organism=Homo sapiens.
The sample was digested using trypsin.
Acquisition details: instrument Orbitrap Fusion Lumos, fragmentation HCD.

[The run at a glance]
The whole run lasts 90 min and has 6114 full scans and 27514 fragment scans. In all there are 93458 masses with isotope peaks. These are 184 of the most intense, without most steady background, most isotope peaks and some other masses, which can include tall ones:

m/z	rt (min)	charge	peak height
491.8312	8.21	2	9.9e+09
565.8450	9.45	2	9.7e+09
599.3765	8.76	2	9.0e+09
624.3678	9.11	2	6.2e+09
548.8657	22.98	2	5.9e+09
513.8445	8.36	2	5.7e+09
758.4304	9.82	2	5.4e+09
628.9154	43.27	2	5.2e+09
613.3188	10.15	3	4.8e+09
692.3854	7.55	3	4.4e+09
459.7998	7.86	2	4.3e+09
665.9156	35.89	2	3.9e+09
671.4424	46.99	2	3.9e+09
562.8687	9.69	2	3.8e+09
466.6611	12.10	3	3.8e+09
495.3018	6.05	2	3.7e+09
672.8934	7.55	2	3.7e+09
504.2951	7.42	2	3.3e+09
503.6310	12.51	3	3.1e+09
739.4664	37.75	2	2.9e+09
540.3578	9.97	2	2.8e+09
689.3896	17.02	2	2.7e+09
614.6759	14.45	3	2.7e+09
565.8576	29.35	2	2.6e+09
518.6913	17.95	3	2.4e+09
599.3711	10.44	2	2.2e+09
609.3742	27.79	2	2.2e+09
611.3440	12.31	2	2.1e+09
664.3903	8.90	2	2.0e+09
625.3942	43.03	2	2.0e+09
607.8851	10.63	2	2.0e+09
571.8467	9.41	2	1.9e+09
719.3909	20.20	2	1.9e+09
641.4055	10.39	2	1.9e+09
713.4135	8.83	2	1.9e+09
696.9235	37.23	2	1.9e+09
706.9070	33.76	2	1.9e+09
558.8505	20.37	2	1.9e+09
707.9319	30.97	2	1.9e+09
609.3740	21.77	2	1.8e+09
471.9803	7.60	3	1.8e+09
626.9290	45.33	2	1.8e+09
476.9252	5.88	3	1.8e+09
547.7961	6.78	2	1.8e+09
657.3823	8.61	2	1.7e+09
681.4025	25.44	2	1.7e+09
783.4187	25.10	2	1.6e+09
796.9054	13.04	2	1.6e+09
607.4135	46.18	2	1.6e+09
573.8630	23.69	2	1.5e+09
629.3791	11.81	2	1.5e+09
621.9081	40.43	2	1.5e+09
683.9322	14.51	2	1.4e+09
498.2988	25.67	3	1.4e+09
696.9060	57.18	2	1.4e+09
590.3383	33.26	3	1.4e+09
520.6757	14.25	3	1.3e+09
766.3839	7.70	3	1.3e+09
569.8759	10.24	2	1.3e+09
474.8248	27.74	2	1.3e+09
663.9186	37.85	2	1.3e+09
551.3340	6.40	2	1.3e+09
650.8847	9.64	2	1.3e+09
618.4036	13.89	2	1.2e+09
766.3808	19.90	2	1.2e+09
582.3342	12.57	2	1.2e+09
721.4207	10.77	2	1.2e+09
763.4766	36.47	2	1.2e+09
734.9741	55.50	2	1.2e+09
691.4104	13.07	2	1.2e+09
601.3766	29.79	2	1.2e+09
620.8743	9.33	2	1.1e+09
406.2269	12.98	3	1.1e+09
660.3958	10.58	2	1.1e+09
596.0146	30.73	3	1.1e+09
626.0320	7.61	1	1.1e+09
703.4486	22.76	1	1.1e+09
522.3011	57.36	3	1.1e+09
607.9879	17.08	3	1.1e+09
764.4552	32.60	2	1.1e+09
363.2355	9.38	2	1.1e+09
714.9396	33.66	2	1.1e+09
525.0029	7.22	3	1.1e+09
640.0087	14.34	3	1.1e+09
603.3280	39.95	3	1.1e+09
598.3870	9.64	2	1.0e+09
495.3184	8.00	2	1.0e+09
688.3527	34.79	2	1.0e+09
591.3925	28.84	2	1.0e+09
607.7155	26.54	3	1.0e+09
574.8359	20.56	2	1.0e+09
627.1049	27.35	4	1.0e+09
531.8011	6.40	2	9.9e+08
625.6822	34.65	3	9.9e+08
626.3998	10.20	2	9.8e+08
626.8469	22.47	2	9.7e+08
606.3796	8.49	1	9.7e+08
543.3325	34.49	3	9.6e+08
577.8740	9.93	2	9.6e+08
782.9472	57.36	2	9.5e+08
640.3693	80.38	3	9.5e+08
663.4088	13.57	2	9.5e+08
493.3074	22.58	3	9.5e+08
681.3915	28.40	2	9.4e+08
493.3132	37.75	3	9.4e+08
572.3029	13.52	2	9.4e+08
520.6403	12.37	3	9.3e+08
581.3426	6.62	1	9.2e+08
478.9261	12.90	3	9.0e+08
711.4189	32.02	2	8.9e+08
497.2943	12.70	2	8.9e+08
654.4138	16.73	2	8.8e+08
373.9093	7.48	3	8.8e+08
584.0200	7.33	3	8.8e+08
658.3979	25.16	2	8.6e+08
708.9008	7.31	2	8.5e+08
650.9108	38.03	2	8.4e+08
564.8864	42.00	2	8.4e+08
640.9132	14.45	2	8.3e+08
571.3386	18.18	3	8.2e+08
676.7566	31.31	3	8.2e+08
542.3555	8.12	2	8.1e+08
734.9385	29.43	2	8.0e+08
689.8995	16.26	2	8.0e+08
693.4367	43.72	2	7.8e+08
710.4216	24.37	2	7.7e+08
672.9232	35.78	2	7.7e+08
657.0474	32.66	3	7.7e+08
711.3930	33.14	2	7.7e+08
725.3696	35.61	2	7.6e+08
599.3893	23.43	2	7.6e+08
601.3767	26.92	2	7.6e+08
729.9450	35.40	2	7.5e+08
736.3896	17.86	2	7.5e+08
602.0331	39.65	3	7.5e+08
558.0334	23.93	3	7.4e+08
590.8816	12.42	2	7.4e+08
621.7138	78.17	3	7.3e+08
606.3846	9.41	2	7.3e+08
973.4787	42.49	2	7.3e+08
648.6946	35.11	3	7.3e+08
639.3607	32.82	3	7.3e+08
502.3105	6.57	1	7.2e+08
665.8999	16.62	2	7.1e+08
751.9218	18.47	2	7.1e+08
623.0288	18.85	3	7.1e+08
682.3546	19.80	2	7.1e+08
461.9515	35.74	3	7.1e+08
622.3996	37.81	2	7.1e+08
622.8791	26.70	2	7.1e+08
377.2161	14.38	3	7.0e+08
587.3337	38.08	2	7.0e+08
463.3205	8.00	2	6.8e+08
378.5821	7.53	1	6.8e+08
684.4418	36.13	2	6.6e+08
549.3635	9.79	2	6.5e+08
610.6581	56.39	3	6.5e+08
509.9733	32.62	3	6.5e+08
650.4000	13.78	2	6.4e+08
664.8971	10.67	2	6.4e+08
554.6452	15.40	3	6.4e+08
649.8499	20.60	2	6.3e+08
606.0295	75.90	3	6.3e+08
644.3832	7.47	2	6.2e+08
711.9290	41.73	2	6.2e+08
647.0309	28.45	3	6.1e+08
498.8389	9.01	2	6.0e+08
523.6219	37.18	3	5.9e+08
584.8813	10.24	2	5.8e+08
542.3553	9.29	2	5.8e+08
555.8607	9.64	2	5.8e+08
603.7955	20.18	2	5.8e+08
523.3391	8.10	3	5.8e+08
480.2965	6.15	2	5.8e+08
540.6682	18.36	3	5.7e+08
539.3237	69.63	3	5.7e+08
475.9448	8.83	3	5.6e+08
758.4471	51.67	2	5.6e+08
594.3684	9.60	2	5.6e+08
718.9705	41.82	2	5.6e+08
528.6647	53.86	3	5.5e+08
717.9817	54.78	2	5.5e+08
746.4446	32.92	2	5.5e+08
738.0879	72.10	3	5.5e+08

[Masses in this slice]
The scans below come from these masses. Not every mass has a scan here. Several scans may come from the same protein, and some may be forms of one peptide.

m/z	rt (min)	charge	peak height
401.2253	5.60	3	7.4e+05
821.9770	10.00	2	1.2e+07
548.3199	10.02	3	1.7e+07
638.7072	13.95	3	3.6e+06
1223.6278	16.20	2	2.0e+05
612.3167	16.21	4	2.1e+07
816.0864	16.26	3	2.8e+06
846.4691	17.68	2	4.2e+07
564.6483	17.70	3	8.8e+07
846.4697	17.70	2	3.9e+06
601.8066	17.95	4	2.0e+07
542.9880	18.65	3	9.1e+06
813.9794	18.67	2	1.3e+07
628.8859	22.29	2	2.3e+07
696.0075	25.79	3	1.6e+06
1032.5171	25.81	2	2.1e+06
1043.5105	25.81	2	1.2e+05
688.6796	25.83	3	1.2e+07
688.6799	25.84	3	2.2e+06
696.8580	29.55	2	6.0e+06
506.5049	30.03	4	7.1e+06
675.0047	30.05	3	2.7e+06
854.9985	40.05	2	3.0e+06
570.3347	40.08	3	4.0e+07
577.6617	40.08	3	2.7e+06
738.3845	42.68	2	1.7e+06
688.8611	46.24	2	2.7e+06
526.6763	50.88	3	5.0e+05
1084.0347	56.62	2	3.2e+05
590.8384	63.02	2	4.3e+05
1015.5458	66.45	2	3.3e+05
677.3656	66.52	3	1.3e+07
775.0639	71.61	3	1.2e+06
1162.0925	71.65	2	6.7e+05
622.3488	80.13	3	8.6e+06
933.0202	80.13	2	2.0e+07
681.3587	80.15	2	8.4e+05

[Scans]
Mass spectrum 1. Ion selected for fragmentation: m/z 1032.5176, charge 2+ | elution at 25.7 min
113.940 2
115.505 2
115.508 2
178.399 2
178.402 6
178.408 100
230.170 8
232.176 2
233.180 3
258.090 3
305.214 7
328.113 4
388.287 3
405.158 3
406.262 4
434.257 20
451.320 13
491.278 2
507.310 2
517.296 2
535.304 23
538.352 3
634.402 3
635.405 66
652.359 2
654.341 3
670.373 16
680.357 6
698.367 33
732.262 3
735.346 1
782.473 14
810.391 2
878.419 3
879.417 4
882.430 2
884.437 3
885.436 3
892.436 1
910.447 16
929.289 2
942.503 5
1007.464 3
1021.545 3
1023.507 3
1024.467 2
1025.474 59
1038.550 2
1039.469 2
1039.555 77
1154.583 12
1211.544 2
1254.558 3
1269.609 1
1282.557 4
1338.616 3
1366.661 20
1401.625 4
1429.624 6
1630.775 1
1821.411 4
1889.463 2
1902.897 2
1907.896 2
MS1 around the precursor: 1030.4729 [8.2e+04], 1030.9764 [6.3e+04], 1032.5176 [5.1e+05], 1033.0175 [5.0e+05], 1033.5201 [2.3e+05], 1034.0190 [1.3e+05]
Suggested sequence: [+304.2071]-ETYPDDPC[+57.0215]FPSK[+304.2071], probability 99%
Protein: Structural maintenance of chromosomes flexible hinge domain-containing protein 1 (SMCHD1, A6NHR9)
Peak assignments:
ion	m/z
y1	451.320
y2	538.352
y3	635.405
y4	782.473
y5	942.503
y6	1039.555
y7	1154.583
y8	1269.609
y9	1366.661
y11	1630.775
b1	434.257
b2	535.304
b3	698.367
b5	910.447
b6	1025.474
b8	1282.557
b9	1429.624
y6-H2O	1021.545
b2-H2O	517.296
b3-H2O	680.357
b5-H2O	892.436
b6-H2O	1007.464
a1	406.262
a2	507.310
a3	670.373
a8	1254.558
a9	1401.625
precursor-H2O++	1023.507
internal PC[+57.0215]	258.090
internal PDD	328.113
internal PC[+57.0215]F	405.158
internal PDDPC[+57.0215]F	732.262
cleaved tag	305.214

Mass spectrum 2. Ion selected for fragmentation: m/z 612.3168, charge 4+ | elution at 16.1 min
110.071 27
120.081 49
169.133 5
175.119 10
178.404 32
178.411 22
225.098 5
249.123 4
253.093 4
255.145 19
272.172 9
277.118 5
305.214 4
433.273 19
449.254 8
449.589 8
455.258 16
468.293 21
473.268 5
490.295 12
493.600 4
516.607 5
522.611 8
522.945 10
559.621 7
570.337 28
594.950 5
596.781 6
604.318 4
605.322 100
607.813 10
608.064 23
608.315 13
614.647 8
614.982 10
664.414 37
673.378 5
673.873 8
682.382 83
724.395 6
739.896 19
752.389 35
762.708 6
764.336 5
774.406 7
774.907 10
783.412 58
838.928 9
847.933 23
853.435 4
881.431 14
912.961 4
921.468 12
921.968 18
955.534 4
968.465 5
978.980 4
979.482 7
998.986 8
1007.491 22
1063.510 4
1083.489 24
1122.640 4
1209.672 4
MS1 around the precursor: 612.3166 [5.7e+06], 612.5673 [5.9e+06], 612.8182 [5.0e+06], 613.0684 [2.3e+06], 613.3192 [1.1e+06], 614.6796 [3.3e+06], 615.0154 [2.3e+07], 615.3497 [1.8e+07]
Suggested sequence: [+304.2071]-QGDFESDHSGYVRPVPVPR, probability 99%
Protein: Structural maintenance of chromosomes flexible hinge domain-containing protein 1 (SMCHD1, A6NHR9)
Peak assignments:
ion	m/z
y1	175.119
y2	272.172
y4	468.293
y6	664.414
y10++	570.337
y12++	682.382
y12+++	455.258
y13++	739.896
y13+++	493.600
y14++	783.412
y14+++	522.611
y15++	847.933
y16++	921.468
y16+++	614.647
y17++	978.980
y18++	1007.491
b1	433.273
b2	490.295
b3	605.322
b4	752.389
b5	881.431
b6	968.465
b7	1083.489
b11++	764.336
b13+++	594.950
y2-NH3	255.145
y10-NH3	1122.640
y11-NH3	1209.672
y12-H2O++	673.378
y12-NH3++	673.873
y14-H2O++	774.406
y15-H2O++	838.928
y16-NH3++	912.961
y18-NH3++	998.986
b2-NH3	473.268
a4	724.395
a5	853.435
precursor-H2O++++	607.813
precursor-NH3++++	608.064
internal HS	225.098
internal FE-CO	249.123
internal DH	253.093
internal FE	277.118
immonium H	110.071
immonium F	120.081
cleaved tag	305.214
y14+++ iso1	522.945
precursor-NH3++++ iso1	608.315
y16+++ iso1	614.982
y14-H2O++ iso1	774.907
y16++ iso1	921.968
y17++ iso1	979.482

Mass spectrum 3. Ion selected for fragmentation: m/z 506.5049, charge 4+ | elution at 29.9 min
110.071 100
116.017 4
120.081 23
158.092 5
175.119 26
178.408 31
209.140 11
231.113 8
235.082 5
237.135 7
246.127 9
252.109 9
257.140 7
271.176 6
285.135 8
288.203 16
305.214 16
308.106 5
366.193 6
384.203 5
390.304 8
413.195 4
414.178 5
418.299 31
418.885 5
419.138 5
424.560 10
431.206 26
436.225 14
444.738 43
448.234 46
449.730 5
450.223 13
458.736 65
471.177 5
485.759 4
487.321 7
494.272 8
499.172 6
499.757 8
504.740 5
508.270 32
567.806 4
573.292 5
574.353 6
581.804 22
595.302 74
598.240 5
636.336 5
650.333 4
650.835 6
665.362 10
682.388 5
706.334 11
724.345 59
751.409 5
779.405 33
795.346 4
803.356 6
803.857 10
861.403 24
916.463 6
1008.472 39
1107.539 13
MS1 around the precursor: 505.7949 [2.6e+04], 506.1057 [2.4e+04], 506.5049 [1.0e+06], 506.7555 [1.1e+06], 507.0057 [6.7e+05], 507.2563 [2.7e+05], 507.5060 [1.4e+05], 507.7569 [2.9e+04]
Suggested sequence: [+304.2071]-LSC[+57.0215]NHVFHEFC[+57.0215]IR, probability 99%
Protein: E3 ubiquitin ligase RNF121 (RNF121, Q9H920) (or a close relative)
Peak assignments:
ion	m/z
y1	175.119
y2	288.203
y3	448.234
y4	595.302
y5	724.345
y6	861.403
y6++	431.206
y7	1008.472
y7++	504.740
y8	1107.539
y12++	803.356
b1	418.299
b3	665.362
b4	779.405
b5	916.463
b5++	458.736
b6++	508.270
b7++	581.804
b8++	650.333
y1-NH3	158.092
y2-NH3	271.176
y5-H2O	706.334
b2-H2O	487.321
b5-H2O++	449.730
b5-NH3++	450.223
b6-NH3++	499.757
b7-NH3++	573.292
a1	390.304
a4	751.409
internal HV-CO	209.140
internal HV	237.135
internal NH	252.109
internal FH-CO	257.140
internal FH	285.135
internal FC[+57.0215]	308.106
internal HVF	384.203
internal FHE	414.178
internal SC[+57.0215]NH	499.172
immonium H	110.071
immonium F	120.081
cleaved tag	305.214
b8++ iso1	650.835
y12++ iso1	803.857

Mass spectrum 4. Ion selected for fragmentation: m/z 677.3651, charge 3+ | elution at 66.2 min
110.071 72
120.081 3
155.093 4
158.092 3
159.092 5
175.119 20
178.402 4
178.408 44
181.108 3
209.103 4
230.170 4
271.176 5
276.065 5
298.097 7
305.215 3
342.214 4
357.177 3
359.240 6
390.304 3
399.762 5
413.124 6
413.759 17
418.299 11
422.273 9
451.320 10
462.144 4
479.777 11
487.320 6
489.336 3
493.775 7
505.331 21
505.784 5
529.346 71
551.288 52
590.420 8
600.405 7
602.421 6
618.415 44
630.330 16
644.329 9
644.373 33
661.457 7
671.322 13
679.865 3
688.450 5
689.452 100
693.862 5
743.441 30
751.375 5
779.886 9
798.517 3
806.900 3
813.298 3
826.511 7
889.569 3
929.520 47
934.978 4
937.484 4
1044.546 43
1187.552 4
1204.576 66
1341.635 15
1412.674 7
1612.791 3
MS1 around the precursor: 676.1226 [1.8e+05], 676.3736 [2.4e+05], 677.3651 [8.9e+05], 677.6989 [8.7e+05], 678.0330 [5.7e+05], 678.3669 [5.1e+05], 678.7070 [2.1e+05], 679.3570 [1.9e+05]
Suggested sequence: [+304.2071]-LSLAHC[+57.0215]DWVDGLALR, probability 99%
Protein: F-box/LRR-repeat protein 15 (FBXL15, Q9H469)
Peak assignments:
ion	m/z
y1	175.119
y3	359.240
y5	529.346
y6	644.373
y7	743.441
y8	929.520
y9	1044.546
y10	1204.576
y11	1341.635
y11++	671.322
y12	1412.674
y14	1612.791
y14++	806.900
b1	418.299
b2	505.331
b3	618.415
b4	689.452
b5	826.511
b5++	413.759
b6++	493.775
b7++	551.288
b8++	644.329
b9++	693.862
b10++	751.375
b11++	779.886
y1-NH3	158.092
y2-NH3	271.176
y3-NH3	342.214
y10-NH3	1187.552
b2-H2O	487.320
b3-H2O	600.405
a1	390.304
a3	590.420
a4	661.457
a5	798.517
internal AH-CO	181.108
internal AH	209.103
internal C[+57.0215]D	276.065
internal HC[+57.0215]	298.097
internal DGLA	357.177
internal HC[+57.0215]D	413.124
internal C[+57.0215]DW	462.144
immonium H	110.071
immonium W	159.092
cleaved tag	305.215

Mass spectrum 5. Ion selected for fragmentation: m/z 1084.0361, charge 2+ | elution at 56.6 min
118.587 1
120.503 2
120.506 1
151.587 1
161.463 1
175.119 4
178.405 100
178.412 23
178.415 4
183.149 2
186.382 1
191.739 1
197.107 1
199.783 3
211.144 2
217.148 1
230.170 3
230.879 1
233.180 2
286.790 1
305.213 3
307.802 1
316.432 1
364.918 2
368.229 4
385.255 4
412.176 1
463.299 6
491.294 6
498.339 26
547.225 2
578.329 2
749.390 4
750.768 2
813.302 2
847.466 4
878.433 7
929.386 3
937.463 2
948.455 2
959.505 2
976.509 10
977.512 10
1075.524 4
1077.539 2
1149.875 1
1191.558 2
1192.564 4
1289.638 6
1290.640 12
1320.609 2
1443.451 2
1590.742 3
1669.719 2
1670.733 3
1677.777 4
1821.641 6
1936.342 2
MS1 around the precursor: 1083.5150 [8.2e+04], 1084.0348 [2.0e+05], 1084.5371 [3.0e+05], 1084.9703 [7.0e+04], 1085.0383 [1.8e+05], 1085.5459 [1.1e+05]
Suggested sequence: [+304.2071]-WSGNEPTDEFSDLPLR, probability 99%
Protein: DISP complex protein LRCH3 (LRCH3, Q96II8)
Peak assignments:
ion	m/z
y1	175.119
y3	385.255
y4	498.339
y7	847.466
y8	976.509
y11	1289.638
b1	491.294
b2	578.329
b4	749.390
b5	878.433
b8	1191.558
b9	1320.609
b12	1669.719
y3-NH3	368.229
a1	463.299
precursor-NH3++	1075.524
cleaved tag	305.213
y8 iso1	977.512
b12 iso1	1670.733

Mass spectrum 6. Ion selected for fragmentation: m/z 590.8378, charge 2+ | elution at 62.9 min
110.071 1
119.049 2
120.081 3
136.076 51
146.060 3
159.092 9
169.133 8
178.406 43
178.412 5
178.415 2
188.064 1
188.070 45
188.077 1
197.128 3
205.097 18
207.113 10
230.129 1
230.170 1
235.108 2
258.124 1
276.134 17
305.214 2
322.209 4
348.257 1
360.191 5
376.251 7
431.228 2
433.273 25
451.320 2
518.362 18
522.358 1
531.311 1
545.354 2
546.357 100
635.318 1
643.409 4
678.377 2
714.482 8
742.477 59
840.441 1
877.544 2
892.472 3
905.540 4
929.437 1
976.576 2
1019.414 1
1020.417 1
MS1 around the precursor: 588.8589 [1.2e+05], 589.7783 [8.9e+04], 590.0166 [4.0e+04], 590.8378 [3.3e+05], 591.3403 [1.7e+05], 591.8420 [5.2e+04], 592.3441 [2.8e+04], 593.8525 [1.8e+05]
Suggested sequence: [+304.2071]-AGIPVYAW, probability 99%
Protein: Adenosylhomocysteinase (AHCY, P23526)
Peak assignments:
ion	m/z
y1	205.097
y2	276.134
y5	635.318
b1	376.251
b2	433.273
b3	546.357
b4	643.409
b5	742.477
b6	905.540
b7	976.576
y2-H2O	258.124
a1	348.257
a3	518.362
a5	714.482
a6	877.544
internal PV-CO	169.133
internal PV	197.128
internal YA-CO	207.113
internal YA	235.108
internal PVY	360.191
internal PVYA	431.228
immonium Y	136.076
immonium W	159.092
cleaved tag	305.214

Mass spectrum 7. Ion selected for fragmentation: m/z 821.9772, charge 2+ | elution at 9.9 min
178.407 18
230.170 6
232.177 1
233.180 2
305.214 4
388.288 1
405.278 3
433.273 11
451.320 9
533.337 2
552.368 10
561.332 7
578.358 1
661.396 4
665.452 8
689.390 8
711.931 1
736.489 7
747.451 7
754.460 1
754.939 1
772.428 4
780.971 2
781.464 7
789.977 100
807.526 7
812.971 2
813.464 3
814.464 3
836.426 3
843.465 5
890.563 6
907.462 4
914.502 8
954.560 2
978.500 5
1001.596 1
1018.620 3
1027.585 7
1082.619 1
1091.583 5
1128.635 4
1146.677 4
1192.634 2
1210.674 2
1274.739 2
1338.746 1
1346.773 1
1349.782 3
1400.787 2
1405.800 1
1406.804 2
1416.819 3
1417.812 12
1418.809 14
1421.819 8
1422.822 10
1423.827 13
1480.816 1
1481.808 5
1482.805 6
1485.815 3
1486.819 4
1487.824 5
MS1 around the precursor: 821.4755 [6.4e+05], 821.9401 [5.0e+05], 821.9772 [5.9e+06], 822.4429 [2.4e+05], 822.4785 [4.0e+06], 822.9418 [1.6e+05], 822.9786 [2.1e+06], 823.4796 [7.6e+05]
Suggested sequence: [+304.2071]-QQQM[+15.9949]AALTK[+304.2071], probability 99%
Protein: Structural maintenance of chromosomes flexible hinge domain-containing protein 1 (SMCHD1, A6NHR9)
Peak assignments:
ion	m/z
y1	451.320
y2	552.368
y3	665.452
y4	736.489
y5	807.526
y6	954.560
y7	1082.619
y8	1210.674
b1	433.273
b2	561.332
b3	689.390
b4	836.426
b5	907.462
b6	978.500
b7	1091.583
b8	1192.634
y6-CH4SO	890.563
y7-CH4SO	1018.620
y8-CH4SO	1146.677
b4-CH4SO	772.428
b5-CH4SO	843.465
b6-CH4SO	914.502
b7-CH4SO	1027.585
b8-CH4SO	1128.635
a1	405.278
a2	533.337
a3	661.396
precursor-CH4SO++	789.977
precursor-H2O++	812.971
precursor-NH3++	813.464
cleaved tag	305.214

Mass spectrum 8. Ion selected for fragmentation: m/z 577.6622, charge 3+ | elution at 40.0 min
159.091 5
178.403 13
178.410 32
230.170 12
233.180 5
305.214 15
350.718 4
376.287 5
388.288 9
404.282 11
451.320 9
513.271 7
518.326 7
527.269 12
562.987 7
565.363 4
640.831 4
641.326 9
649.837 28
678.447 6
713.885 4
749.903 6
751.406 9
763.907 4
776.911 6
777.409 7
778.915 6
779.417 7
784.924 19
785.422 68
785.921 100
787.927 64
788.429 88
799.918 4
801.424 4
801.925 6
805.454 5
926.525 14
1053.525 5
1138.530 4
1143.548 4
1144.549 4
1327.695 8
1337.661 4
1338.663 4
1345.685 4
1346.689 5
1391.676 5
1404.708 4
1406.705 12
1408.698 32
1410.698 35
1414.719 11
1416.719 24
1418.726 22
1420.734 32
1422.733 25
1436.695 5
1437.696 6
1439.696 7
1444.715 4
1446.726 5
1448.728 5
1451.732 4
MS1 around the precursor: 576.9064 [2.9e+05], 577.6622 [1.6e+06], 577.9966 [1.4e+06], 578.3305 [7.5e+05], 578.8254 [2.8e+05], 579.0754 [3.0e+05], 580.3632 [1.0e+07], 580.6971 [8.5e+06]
Suggested sequence: [+304.2071]-VNWTPEINK[+304.2071] with a sodium ion in place of a proton (+21.982 Da) (unlocalised), probability 90%
Protein: Structural maintenance of chromosomes flexible hinge domain-containing protein 1 (SMCHD1, A6NHR9)
Peak assignments:
ion	m/z
y1	451.320
y2	565.363
y3	678.447
y5	926.525
y8	1327.695
b1	404.282
b2	518.326
b4	805.454
b6	1053.525
b4-NH3	788.429
a1	376.287
immonium W	159.091
cleaved tag	305.214

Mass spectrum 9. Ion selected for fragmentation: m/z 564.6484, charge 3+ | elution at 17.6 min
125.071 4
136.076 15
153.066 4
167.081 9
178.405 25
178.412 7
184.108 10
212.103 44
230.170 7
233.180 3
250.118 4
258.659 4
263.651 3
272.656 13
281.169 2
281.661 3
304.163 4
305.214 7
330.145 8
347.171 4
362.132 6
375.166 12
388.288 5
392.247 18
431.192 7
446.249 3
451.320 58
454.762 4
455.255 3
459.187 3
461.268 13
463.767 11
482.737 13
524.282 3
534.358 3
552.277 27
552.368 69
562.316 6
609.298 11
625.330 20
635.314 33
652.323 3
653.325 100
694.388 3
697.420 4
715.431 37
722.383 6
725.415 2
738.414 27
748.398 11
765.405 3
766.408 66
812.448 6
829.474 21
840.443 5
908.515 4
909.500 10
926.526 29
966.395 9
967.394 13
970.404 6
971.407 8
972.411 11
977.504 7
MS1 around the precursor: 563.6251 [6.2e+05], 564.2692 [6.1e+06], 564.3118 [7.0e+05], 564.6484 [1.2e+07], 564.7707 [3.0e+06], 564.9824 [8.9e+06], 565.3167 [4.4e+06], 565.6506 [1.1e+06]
Suggested sequence: [+304.2071]-SC[+57.0215]TLPNYTK[+304.2071], probability 99%
Protein: Structural maintenance of chromosomes flexible hinge domain-containing protein 1 (SMCHD1, A6NHR9)
Peak assignments:
ion	m/z
y1	451.320
y2	552.368
y3	715.431
y4	829.474
y5	926.526
y5++	463.767
b1	392.247
b2	552.277
b3	653.325
b4	766.408
b6	977.504
y2-H2O	534.358
y3-H2O	697.420
y4-NH3	812.448
y5-H2O	908.515
y5-NH3	909.500
y5-H2O++	454.762
y5-NH3++	455.255
y7-NH3++	562.316
b3-H2O	635.314
b4-H2O	748.398
a2	524.282
a3	625.330
a4	738.414
internal PN-CO	184.108
internal PN	212.103
internal PNY	375.166
immonium Y	136.076
cleaved tag	305.214

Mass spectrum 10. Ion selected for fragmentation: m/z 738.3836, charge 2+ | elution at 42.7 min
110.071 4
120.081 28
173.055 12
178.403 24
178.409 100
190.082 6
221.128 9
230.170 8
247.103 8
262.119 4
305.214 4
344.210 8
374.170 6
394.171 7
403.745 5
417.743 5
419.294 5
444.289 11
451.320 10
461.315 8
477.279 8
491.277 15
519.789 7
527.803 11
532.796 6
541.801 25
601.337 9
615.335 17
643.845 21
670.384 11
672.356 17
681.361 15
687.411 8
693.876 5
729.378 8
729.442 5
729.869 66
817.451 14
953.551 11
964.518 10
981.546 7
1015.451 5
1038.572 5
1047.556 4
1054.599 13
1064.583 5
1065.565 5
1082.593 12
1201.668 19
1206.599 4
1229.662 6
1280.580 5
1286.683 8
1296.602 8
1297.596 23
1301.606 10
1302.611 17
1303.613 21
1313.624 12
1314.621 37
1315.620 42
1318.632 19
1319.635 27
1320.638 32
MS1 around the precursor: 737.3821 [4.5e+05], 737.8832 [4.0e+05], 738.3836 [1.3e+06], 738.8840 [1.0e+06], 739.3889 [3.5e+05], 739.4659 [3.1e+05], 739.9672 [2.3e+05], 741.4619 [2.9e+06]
Suggested sequence: [+304.2071]-RPEFFTFGGN, probability 99%
Protein: Trafficking protein particle complex subunit 8 (TRAPPC8, Q9Y2L5)
Peak assignments:
ion	m/z
y2	190.082
y3	247.103
y4	394.171
y9	1015.451
b1	461.315
b3	687.411
b5	981.546
b5++	491.277
b6	1082.593
b6++	541.801
b7	1229.662
b7++	615.335
b8	1286.683
b8++	643.845
b9++	672.356
y2-NH3	173.055
b3-NH3	670.384
b4-NH3	817.451
b5-NH3	964.518
b6-H2O	1064.583
b6-NH3	1065.565
b6-H2O++	532.796
a5	953.551
a6	1054.599
a7	1201.668
precursor-H2O++	729.378
precursor-NH3++	729.869
internal FGG	262.119
internal PEF	374.170
immonium F	120.081
cleaved tag	305.214

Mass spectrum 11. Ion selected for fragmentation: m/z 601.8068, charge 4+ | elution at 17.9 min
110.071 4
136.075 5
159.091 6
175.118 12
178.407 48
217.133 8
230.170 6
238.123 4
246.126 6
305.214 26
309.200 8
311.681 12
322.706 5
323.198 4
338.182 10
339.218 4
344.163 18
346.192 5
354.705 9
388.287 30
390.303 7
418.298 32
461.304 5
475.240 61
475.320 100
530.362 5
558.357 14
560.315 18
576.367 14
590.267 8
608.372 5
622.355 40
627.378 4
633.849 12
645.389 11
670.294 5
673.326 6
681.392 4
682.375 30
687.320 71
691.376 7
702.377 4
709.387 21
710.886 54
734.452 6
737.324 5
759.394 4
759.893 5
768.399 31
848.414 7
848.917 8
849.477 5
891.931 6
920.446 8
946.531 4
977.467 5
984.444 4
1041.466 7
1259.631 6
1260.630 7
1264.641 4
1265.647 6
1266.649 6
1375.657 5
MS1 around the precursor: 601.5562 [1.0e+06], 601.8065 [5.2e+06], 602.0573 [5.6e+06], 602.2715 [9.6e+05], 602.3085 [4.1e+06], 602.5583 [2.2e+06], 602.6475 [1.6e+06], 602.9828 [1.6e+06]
Suggested sequence: [+304.2071]-LGM[+15.9949]SC[+57.0215]DGPFK[+304.2071]PDHYR, probability 99%
Protein: Adenosylhomocysteinase (AHCY, P23526)
Peak assignments:
ion	m/z
y1	175.118
y2	338.182
y3	475.240
y3++	238.123
y4	590.267
y5	687.320
y5++	344.163
y6++	560.315
y7++	633.849
y8++	682.375
y9++	710.886
y10++	768.399
y11++	848.414
y12++	891.931
b1	418.298
b2	475.320
b3	622.355
b4	709.387
b6	984.444
b7	1041.466
y5-NH3	670.294
y9-NH3++	702.377
y10-H2O++	759.394
y10-NH3++	759.893
b3-CH4SO	558.357
b4-CH4SO	645.389
b4-H2O	691.376
b6-CH4SO	920.446
b7-CH4SO	977.467
a1	390.303
a4	681.392
internal K[+304.2071]P	530.362
internal GPFK[+304.2071]	734.452
immonium H	110.071
immonium Y	136.075
cleaved tag	305.214
y11++ iso1	848.917

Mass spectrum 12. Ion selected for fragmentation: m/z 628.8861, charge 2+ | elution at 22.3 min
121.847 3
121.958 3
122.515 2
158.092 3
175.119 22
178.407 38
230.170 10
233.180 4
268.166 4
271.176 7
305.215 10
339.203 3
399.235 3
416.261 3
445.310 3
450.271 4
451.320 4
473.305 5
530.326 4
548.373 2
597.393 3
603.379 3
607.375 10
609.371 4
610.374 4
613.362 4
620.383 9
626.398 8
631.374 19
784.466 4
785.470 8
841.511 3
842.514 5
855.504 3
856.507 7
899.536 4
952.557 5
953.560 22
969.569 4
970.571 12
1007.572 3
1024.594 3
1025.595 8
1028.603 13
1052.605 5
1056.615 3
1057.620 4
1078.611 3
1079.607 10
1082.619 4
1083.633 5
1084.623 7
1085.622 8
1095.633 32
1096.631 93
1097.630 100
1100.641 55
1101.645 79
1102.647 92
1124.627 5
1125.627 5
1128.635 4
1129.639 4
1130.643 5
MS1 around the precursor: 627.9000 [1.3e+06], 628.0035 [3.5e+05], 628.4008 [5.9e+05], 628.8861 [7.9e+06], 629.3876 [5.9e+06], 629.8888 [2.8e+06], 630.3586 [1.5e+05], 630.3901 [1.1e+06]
Suggested sequence: [+304.2071]-PAGTPIGALR, probability 90%
Protein: Structural maintenance of chromosomes flexible hinge domain-containing protein 1 (SMCHD1, A6NHR9)
Peak assignments:
ion	m/z
y1	175.119
y4	416.261
y6	626.398
y8	784.466
y9	855.504
b2	473.305
b3	530.326
b4	631.374
b6	841.511
b8	969.569
y1-NH3	158.092
y2-NH3	271.176
y4-NH3	399.235
y6-NH3	609.371
b4-H2O	613.362
a2	445.310
a4	603.379
cleaved tag	305.215

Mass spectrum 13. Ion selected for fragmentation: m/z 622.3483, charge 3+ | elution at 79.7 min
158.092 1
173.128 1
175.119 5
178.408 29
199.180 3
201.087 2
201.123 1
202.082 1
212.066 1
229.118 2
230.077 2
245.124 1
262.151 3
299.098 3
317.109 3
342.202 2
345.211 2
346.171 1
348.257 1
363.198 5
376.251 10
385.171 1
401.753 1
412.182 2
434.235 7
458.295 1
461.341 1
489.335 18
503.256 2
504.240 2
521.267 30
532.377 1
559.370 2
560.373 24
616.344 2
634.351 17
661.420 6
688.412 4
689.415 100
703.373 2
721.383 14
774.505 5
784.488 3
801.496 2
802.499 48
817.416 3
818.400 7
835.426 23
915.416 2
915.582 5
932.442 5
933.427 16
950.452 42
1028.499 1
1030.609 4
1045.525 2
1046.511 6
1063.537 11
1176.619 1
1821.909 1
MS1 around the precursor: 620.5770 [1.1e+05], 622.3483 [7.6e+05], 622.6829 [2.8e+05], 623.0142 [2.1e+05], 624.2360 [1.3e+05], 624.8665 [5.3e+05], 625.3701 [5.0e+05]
Suggested sequence: [+304.2071]-ALAELIDNSLSATSR, probability 99%
Protein: Structural maintenance of chromosomes flexible hinge domain-containing protein 1 (SMCHD1, A6NHR9)
Peak assignments:
ion	m/z
y1	175.119
y2	262.151
y3	363.198
y4	434.235
y5	521.267
y6	634.351
y7	721.383
y8	835.426
y9	950.452
y10	1063.537
y11	1176.619
b1	376.251
b2	489.335
b3	560.373
b4	689.415
b5	802.499
b6	915.582
b7	1030.609
y1-NH3	158.092
y2-NH3	245.124
y3-NH3	346.171
y5-H2O	503.256
y5-NH3	504.240
y7-H2O	703.373
y8-H2O	817.416
y8-NH3	818.400
y9-H2O	932.442
y9-NH3	933.427
y10-H2O	1045.525
y10-NH3	1046.511
b5-H2O	784.488
a1	348.257
a2	461.341
a3	532.377
a4	661.420
a5	774.505
precursor-H2O+++	616.344
internal SL-CO	173.128
internal AE	201.087
internal SL	201.123
internal NS	202.082
internal ID	229.118
internal DN	230.077
internal DNS-H2O	299.098
internal DNS	317.109
internal LID	342.202

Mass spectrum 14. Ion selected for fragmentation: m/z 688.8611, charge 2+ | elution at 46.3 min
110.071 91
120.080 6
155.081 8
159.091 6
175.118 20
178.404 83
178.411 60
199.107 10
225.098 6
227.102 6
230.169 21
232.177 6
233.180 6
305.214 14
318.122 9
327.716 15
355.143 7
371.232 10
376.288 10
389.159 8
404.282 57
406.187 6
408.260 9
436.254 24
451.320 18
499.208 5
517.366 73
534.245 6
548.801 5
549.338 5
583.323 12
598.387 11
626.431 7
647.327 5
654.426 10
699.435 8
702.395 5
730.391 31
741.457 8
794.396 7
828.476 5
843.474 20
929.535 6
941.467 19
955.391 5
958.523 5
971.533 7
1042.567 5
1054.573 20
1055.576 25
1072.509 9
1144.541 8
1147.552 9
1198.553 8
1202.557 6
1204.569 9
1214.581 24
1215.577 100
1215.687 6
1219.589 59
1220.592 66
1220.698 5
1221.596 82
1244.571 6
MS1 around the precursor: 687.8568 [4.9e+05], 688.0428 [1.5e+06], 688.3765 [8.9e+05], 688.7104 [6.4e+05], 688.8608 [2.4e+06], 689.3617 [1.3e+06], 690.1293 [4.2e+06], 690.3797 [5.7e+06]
Suggested sequence: [+304.2071]-MFFIQAC[+57.0215]R, probability 99%
Protein: Caspase-2 (CASP2, P42575)
Peak assignments:
ion	m/z
y1	175.118
y3	406.187
y4	534.245
y5	647.327
y6	794.396
y7	941.467
b1	436.254
b2	583.323
b3	730.391
b4	843.474
b5	971.533
b6	1042.567
y2-NH3	318.122
y3-NH3	389.159
a1	408.260
a3	702.395
immonium F	120.080
cleaved tag	305.214

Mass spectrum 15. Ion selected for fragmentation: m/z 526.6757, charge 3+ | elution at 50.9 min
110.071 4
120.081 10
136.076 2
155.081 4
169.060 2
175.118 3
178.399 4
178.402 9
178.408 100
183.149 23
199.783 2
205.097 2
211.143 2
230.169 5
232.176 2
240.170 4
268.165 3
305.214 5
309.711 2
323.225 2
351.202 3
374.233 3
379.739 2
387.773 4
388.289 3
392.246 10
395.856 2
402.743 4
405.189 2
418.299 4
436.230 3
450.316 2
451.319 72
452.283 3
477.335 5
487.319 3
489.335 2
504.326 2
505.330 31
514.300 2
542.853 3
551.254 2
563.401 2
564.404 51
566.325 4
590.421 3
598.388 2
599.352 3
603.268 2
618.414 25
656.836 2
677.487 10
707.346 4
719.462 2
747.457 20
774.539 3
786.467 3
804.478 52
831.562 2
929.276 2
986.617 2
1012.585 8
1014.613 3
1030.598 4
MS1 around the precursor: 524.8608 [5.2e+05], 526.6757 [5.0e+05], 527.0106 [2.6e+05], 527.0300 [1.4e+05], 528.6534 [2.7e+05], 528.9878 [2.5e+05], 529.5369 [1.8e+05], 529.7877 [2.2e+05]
Suggested sequence: [+304.2071]-SIIEGPIIK[+304.2071], probability 99%
Protein: Structural maintenance of chromosomes flexible hinge domain-containing protein 1 (SMCHD1, A6NHR9)
Peak assignments:
ion	m/z
y1	451.319
y2	564.404
y3	677.487
y4	774.539
y4++	387.773
y5	831.562
b1	392.246
b2	505.330
b3	618.414
b4	747.457
b5	804.478
b7	1014.613
b2-H2O	487.319
b5-H2O	786.467
a2	477.335
a3	590.421
a4	719.462
a7	986.617
internal GP	155.081
internal PI-CO	183.149
internal PI	211.143
internal GPI	268.165
cleaved tag	305.214

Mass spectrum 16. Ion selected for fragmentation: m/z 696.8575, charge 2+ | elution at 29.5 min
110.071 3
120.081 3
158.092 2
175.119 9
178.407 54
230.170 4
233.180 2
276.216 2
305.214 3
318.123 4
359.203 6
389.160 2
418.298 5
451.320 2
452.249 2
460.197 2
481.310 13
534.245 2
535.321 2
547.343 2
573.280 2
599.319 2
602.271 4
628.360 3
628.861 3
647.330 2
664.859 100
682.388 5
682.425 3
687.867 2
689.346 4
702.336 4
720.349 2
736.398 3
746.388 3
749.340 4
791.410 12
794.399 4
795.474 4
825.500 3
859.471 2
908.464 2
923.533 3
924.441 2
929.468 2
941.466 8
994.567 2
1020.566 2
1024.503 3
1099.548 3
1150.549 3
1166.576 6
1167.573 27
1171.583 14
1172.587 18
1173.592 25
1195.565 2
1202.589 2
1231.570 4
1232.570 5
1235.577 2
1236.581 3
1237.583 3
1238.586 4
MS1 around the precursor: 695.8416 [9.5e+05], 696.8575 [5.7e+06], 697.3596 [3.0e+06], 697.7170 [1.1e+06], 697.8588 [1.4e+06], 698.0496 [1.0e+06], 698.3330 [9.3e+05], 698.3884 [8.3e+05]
Against scan 14, this peptide measures about 15.99 Da heavier. Shared peaks include that scan's y1, y4, y5, y6 and y7. Moved by the same mass: scan 14's b1 to 452.249, b2 to 599.319, b3 to 746.388, b4 to 859.471.
Suggested sequence: [+304.2071]-M[+15.9949]FFIQAC[+57.0215]R, probability 90%
Protein: Caspase-2 (CASP2, P42575)
Peak assignments:
ion	m/z
y1	175.119
y4	534.245
y5	647.330
y6	794.399
y7	941.466
b1	452.249
b2	599.319
b3	746.388
b4	859.471
y1-NH3	158.092
y2-NH3	318.123
y3-NH3	389.160
y7-NH3	924.441
b2-CH4SO	535.321
b3-CH4SO	682.388
b4-CH4SO	795.474
b5-CH4SO	923.533
b6-CH4SO	994.567
precursor-CH4SO++	664.859
immonium F	120.081
cleaved tag	305.214

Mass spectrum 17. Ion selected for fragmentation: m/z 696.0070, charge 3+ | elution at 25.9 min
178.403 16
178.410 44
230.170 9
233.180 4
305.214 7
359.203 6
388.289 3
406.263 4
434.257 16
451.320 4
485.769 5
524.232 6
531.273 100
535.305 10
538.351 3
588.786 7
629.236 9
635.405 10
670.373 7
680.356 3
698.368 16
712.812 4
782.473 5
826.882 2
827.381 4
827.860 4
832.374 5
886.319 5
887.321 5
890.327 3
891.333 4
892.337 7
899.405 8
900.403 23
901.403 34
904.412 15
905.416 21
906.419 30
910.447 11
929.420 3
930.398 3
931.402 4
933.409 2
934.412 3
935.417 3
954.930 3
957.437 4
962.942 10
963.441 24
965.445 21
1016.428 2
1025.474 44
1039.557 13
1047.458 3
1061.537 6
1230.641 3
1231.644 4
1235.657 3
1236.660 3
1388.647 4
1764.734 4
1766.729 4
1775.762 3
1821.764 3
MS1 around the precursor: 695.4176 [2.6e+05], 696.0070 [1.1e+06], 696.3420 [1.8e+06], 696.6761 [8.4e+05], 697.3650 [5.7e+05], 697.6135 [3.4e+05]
Against scan 1, this peptide measures about 21.98 Da heavier. Shared peaks include scan 1's b2, b3, b5, y1, y2, y3, y4 and y6. Shifted by that mass: scan 1's b6 to 1047.458, y9 to 1388.647.
Suggested sequence: [+304.2071]-ETYPDDPC[+57.0215]FPSK[+304.2071] with a sodium ion in place of a proton (+21.982 Da) (unlocalised), probability 90%
Protein: Structural maintenance of chromosomes flexible hinge domain-containing protein 1 (SMCHD1, A6NHR9)
Peak assignments:
ion	m/z
y1	451.320
y2	538.351
y3	635.405
y4	782.473
y6	1039.557
y7++	588.786
y9	1388.647
y11++	826.882
b1	434.257
b2	535.305
b3	698.368
b5	910.447
b6	1047.458
b3-H2O	680.356
a1	406.263
a3	670.373
cleaved tag	305.214
y11++ iso1	827.381

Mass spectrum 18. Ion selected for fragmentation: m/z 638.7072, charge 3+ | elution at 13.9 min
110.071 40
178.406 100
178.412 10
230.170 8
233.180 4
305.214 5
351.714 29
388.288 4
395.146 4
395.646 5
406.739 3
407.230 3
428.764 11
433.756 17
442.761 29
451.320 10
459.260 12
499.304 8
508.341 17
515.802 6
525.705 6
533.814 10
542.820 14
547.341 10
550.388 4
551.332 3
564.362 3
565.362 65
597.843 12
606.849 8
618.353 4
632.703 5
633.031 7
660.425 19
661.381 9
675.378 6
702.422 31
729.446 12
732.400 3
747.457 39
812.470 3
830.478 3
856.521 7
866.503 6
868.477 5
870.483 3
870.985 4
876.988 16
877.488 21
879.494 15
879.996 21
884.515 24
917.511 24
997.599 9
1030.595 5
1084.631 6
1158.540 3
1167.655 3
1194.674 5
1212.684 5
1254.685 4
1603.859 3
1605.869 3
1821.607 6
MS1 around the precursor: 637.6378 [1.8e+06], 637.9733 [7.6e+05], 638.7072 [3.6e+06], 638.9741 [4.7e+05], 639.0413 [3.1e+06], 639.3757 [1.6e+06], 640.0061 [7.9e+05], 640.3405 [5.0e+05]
Suggested sequence: [+304.2071]-EIISHISQHGGK[+304.2071], probability 99%
Protein: Structural maintenance of chromosomes flexible hinge domain-containing protein 1 (SMCHD1, A6NHR9)
Peak assignments:
ion	m/z
y1	451.320
y2	508.341
y3	565.362
y4	702.422
y4++	351.714
y5	830.478
y6	917.511
y6++	459.260
y7	1030.595
y7++	515.802
y8	1167.655
y9	1254.685
b2	547.341
b3	660.425
b4	747.457
b5	884.515
b5++	442.761
b6	997.599
b6++	499.304
b7	1084.631
b7++	542.820
b8	1212.684
b8++	606.849
b9++	675.378
b11++	732.400
y5-NH3++	407.230
b4-H2O	729.446
b5-H2O	866.503
b5-H2O++	433.756
b7-H2O++	533.814
b8-H2O	1194.674
b8-H2O++	597.843
a5	856.521
precursor-H2O+++	632.703
precursor-NH3+++	633.031
immonium H	110.071
cleaved tag	305.214

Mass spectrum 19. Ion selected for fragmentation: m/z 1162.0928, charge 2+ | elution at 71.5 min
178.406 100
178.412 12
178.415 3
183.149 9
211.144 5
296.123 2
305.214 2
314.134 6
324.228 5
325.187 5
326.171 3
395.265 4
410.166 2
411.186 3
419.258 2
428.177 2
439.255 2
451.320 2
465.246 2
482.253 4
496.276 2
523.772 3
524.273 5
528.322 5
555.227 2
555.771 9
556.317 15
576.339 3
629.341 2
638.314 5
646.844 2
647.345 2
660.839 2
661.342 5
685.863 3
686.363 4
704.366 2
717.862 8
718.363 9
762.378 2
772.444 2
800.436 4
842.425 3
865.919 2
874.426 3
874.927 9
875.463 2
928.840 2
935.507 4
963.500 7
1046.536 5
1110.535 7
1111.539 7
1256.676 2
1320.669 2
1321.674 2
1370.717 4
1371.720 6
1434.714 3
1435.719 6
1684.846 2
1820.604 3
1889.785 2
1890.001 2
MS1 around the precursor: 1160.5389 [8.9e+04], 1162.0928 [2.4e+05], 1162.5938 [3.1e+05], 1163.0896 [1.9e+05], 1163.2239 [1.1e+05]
Suggested sequence: [+304.2071]-NHPFYM[+15.9949]PLNPTDPLLAY, probability 99%
Protein: Arginine-glutamic acid dipeptide repeats protein (RERE, Q9P2R6)
Peak assignments:
ion	m/z
y5	576.339
b1	419.258
b2	556.317
b4	800.436
b5	963.500
b6	1110.535
b8	1320.669
b8++	660.839
b9	1434.714
b9++	717.862
b12++	874.426
b6-CH4SO	1046.536
b8-CH4SO	1256.676
b9-CH4SO	1370.717
b12-NH3++	865.919
a2	528.322
a4	772.444
a5	935.507
cleaved tag	305.214
b9++ iso1	718.363
b6 iso1	1111.539
b8 iso1	1321.674
b9-CH4SO iso1	1371.720

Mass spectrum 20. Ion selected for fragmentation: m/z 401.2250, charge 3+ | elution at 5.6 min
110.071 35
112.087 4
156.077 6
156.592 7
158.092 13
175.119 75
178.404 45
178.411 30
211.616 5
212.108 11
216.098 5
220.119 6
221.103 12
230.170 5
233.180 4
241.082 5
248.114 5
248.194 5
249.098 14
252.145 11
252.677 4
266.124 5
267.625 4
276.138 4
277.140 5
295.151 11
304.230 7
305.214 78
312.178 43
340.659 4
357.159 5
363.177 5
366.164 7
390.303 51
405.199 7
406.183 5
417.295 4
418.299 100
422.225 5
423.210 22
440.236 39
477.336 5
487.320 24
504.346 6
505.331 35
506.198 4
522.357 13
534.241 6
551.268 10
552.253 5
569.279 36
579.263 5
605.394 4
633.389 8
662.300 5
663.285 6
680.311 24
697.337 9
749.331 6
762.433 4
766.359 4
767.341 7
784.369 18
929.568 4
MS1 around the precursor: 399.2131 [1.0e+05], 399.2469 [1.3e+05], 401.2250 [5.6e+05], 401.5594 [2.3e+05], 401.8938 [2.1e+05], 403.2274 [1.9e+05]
Suggested sequence: [+304.2071]-LSQEQHR, probability 99%
Protein: Trafficking protein particle complex subunit 8 (TRAPPC8, Q9Y2L5)
Peak assignments:
ion	m/z
y1	175.119
y2	312.178
y2++	156.592
y3	440.236
y4	569.279
y5	697.337
y6	784.369
b1	418.299
b2	505.331
b3	633.389
b4	762.433
y1-NH3	158.092
y2-NH3	295.151
y3-H2O	422.225
y3-NH3	423.210
y3-NH3++	212.108
y4-H2O	551.268
y4-NH3	552.253
y4-H2O++	276.138
y5-NH3	680.311
y5-NH3++	340.659
y6-H2O	766.359
y6-NH3	767.341
b2-H2O	487.320
a1	390.303
a2	477.336
a3	605.394
internal SQ	216.098
internal QH	266.124
immonium H	110.071
immonium R-NH3	112.087
cleaved tag	305.214

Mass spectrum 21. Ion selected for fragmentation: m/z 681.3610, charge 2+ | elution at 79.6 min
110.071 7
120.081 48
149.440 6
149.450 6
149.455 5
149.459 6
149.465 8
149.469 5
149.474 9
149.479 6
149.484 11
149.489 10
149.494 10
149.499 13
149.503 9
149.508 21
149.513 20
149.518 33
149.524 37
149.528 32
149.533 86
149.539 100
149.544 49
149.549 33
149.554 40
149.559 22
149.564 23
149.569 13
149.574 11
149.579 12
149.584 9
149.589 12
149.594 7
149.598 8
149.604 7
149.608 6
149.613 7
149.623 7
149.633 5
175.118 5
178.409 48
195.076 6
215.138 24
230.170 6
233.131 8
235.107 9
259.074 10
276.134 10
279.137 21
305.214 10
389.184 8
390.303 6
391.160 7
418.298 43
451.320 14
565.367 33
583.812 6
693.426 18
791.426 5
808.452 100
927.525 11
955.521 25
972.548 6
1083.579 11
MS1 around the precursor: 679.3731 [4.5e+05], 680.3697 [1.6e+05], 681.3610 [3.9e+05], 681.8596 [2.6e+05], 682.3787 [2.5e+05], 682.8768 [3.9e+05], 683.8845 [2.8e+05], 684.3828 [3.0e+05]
Suggested sequence: none found

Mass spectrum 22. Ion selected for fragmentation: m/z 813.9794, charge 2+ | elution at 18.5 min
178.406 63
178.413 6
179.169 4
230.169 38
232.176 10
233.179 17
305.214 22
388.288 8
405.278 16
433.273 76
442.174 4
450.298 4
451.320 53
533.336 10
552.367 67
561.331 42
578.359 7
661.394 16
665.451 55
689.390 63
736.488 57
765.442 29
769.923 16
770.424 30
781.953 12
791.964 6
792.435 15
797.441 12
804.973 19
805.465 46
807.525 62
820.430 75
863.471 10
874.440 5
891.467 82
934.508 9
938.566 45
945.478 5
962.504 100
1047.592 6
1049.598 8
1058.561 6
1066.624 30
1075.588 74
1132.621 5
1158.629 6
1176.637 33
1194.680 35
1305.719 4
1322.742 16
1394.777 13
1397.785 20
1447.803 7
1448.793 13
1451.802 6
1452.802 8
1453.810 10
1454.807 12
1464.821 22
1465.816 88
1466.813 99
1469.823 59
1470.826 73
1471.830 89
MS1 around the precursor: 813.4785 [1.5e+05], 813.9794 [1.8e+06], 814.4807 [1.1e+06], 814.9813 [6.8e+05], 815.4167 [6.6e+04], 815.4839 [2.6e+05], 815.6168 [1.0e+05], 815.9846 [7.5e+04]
Compared with scan 7, the neutral mass is about 16.00 Da lighter. Recurring here: that scan's b1, b2, b3, y1, y2, y3, y4 and y5. Moved by the same mass: that scan's b4 to 820.430, b5 to 891.467, b6 to 962.504, b7 to 1075.588, b8 to 1176.637.
Suggested sequence: [+304.2071]-QQQMAALTK[+304.2071], probability 99%
Protein: Structural maintenance of chromosomes flexible hinge domain-containing protein 1 (SMCHD1, A6NHR9)
Peak assignments:
ion	m/z
y1	451.320
y2	552.367
y3	665.451
y4	736.488
y5	807.525
y6	938.566
y7	1066.624
y8	1194.680
b1	433.273
b2	561.331
b3	689.390
b4	820.430
b5	891.467
b6	962.504
b7	1075.588
b8	1176.637
y7-NH3	1049.598
b5-NH3	874.440
b6-NH3	945.478
b7-NH3	1058.561
b8-H2O	1158.629
a1	405.278
a2	533.336
a3	661.394
a4	792.435
a5	863.471
a6	934.508
a7	1047.592
precursor-H2O++	804.973
precursor-NH3++	805.465
cleaved tag	305.214

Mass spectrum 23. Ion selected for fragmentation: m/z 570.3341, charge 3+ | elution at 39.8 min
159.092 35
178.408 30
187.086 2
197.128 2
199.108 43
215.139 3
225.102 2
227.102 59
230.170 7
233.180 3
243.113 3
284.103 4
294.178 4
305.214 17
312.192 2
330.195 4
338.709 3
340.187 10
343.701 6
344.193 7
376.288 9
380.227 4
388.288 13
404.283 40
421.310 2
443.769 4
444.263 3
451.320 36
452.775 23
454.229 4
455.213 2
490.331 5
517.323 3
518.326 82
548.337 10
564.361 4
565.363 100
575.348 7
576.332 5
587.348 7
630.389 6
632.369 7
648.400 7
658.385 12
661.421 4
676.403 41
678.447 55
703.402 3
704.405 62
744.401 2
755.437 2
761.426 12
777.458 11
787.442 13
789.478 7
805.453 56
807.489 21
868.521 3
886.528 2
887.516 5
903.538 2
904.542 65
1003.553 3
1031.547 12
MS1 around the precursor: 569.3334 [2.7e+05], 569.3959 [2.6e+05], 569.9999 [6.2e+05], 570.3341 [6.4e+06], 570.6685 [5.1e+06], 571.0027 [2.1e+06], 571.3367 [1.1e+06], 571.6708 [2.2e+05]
Relative to scan 8, the neutral mass is about 21.98 Da lighter. The peaks in common include scan 8's b1, b2, b4, y1, y2 and y3. Shifted by that mass: that scan's b6 to 1031.547, y5 to 904.542.
Suggested sequence: [+304.2071]-VNWTPEINK[+304.2071], probability 99%
Protein: Structural maintenance of chromosomes flexible hinge domain-containing protein 1 (SMCHD1, A6NHR9)
Peak assignments:
ion	m/z
y1	451.320
y2	565.363
y3	678.447
y4	807.489
y5	904.542
y5++	452.775
b1	404.283
b2	518.326
b3	704.405
b4	805.453
b6	1031.547
y2-NH3	548.337
y3-NH3	661.421
y4-H2O	789.478
y5-H2O	886.528
y5-NH3	887.516
y5-H2O++	443.769
y5-NH3++	444.263
b4-H2O	787.442
a1	376.288
a2	490.331
a4	777.458
a6	1003.553
internal TP	199.108
internal PE	227.102
internal PEI	340.187
internal PEIN	454.229
immonium W	159.092
cleaved tag	305.214

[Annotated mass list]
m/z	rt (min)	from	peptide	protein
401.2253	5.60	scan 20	[+304.2071]-LSQEQHR	TRAPPC8
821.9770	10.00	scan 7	[+304.2071]-QQQM[+15.9949]AALTK[+304.2071]	SMCHD1
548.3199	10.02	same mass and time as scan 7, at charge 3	[+304.2071]-QQQM[+15.9949]AALTK[+304.2071]	SMCHD1
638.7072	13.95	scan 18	[+304.2071]-EIISHISQHGGK[+304.2071]	SMCHD1
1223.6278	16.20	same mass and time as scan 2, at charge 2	[+304.2071]-QGDFESDHSGYVRPVPVPR	SMCHD1
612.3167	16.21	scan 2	[+304.2071]-QGDFESDHSGYVRPVPVPR	SMCHD1
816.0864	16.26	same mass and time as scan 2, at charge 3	[+304.2071]-QGDFESDHSGYVRPVPVPR	SMCHD1
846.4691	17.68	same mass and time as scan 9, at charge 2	[+304.2071]-SC[+57.0215]TLPNYTK[+304.2071]	SMCHD1
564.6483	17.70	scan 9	[+304.2071]-SC[+57.0215]TLPNYTK[+304.2071]	SMCHD1
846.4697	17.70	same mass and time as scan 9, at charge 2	[+304.2071]-SC[+57.0215]TLPNYTK[+304.2071]	SMCHD1
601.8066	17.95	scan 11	[+304.2071]-LGM[+15.9949]SC[+57.0215]DGPFK[+304.2071]PDHYR	AHCY
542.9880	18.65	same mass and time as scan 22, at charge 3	[+304.2071]-QQQMAALTK[+304.2071]	SMCHD1
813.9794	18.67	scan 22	[+304.2071]-QQQMAALTK[+304.2071]	SMCHD1
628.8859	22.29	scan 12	[+304.2071]-PAGTPIGALR	SMCHD1
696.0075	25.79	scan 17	[+304.2071]-ETYPDDPC[+57.0215]FPSK[+304.2071] + a sodium ion in place of a proton (+21.982 Da) (site open)	SMCHD1
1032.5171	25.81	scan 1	[+304.2071]-ETYPDDPC[+57.0215]FPSK[+304.2071]	SMCHD1
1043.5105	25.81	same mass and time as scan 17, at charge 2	[+304.2071]-ETYPDDPC[+57.0215]FPSK[+304.2071] and a sodium ion in place of a proton (+21.982 Da), position not fixed by the fragments	SMCHD1
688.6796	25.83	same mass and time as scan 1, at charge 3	[+304.2071]-ETYPDDPC[+57.0215]FPSK[+304.2071]	SMCHD1
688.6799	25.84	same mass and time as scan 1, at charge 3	[+304.2071]-ETYPDDPC[+57.0215]FPSK[+304.2071]	SMCHD1
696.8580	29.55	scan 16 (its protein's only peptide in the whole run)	[+304.2071]-M[+15.9949]FFIQAC[+57.0215]R	CASP2 (rests on one peptide)
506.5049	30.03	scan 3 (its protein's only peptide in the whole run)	[+304.2071]-LSC[+57.0215]NHVFHEFC[+57.0215]IR	RNF121 (or a close relative) (rests on one peptide)
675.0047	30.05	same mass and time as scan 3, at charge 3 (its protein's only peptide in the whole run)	[+304.2071]-LSC[+57.0215]NHVFHEFC[+57.0215]IR	RNF121 (or a close relative) (rests on one peptide)
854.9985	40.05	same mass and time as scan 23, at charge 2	[+304.2071]-VNWTPEINK[+304.2071]	SMCHD1
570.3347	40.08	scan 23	[+304.2071]-VNWTPEINK[+304.2071]	SMCHD1
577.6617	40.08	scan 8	[+304.2071]-VNWTPEINK[+304.2071] and a sodium ion in place of a proton (+21.982 Da), position not fixed by the fragments	SMCHD1
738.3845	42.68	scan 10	[+304.2071]-RPEFFTFGGN	TRAPPC8
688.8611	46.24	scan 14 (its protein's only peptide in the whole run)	[+304.2071]-MFFIQAC[+57.0215]R	CASP2 (rests on one peptide)
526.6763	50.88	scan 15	[+304.2071]-SIIEGPIIK[+304.2071]	SMCHD1
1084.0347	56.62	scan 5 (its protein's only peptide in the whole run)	[+304.2071]-WSGNEPTDEFSDLPLR	LRCH3 (rests on one peptide)
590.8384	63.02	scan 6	[+304.2071]-AGIPVYAW	AHCY
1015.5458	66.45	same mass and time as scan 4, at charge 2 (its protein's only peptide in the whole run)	[+304.2071]-LSLAHC[+57.0215]DWVDGLALR	FBXL15 (rests on one peptide)
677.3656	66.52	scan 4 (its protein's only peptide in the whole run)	[+304.2071]-LSLAHC[+57.0215]DWVDGLALR	FBXL15 (rests on one peptide)
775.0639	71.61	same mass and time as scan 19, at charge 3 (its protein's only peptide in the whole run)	[+304.2071]-NHPFYM[+15.9949]PLNPTDPLLAY	RERE (rests on one peptide)
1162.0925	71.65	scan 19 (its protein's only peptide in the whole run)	[+304.2071]-NHPFYM[+15.9949]PLNPTDPLLAY	RERE (rests on one peptide)
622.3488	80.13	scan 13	[+304.2071]-ALAELIDNSLSATSR	SMCHD1
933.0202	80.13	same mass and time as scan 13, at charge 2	[+304.2071]-ALAELIDNSLSATSR	SMCHD1
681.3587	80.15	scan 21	no label	-

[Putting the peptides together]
- Scans 1, 2, 7, 8, 9, 12, 13, 15, 17, 18, 22 and 23: 9 peptides of Structural maintenance of chromosomes flexible hinge domain-containing protein 1 (SMCHD1, A6NHR9). These scans cover residues 144-158, 208-226, 437-448, 710-719, 760-771, 1093-1101, 1350-1358, 1620-1628 and 1709-1717 of its 2005 residues.
- Scans 6 and 11: 2 peptides of Adenosylhomocysteinase (AHCY, P23526). These scans cover residues 95-102 and 417-431 of its 432 residues.
- Scans 10 and 20: 2 peptides of Trafficking protein particle complex subunit 8 (TRAPPC8, Q9Y2L5). These scans cover residues 166-172 and 954-963 of its 1435 residues.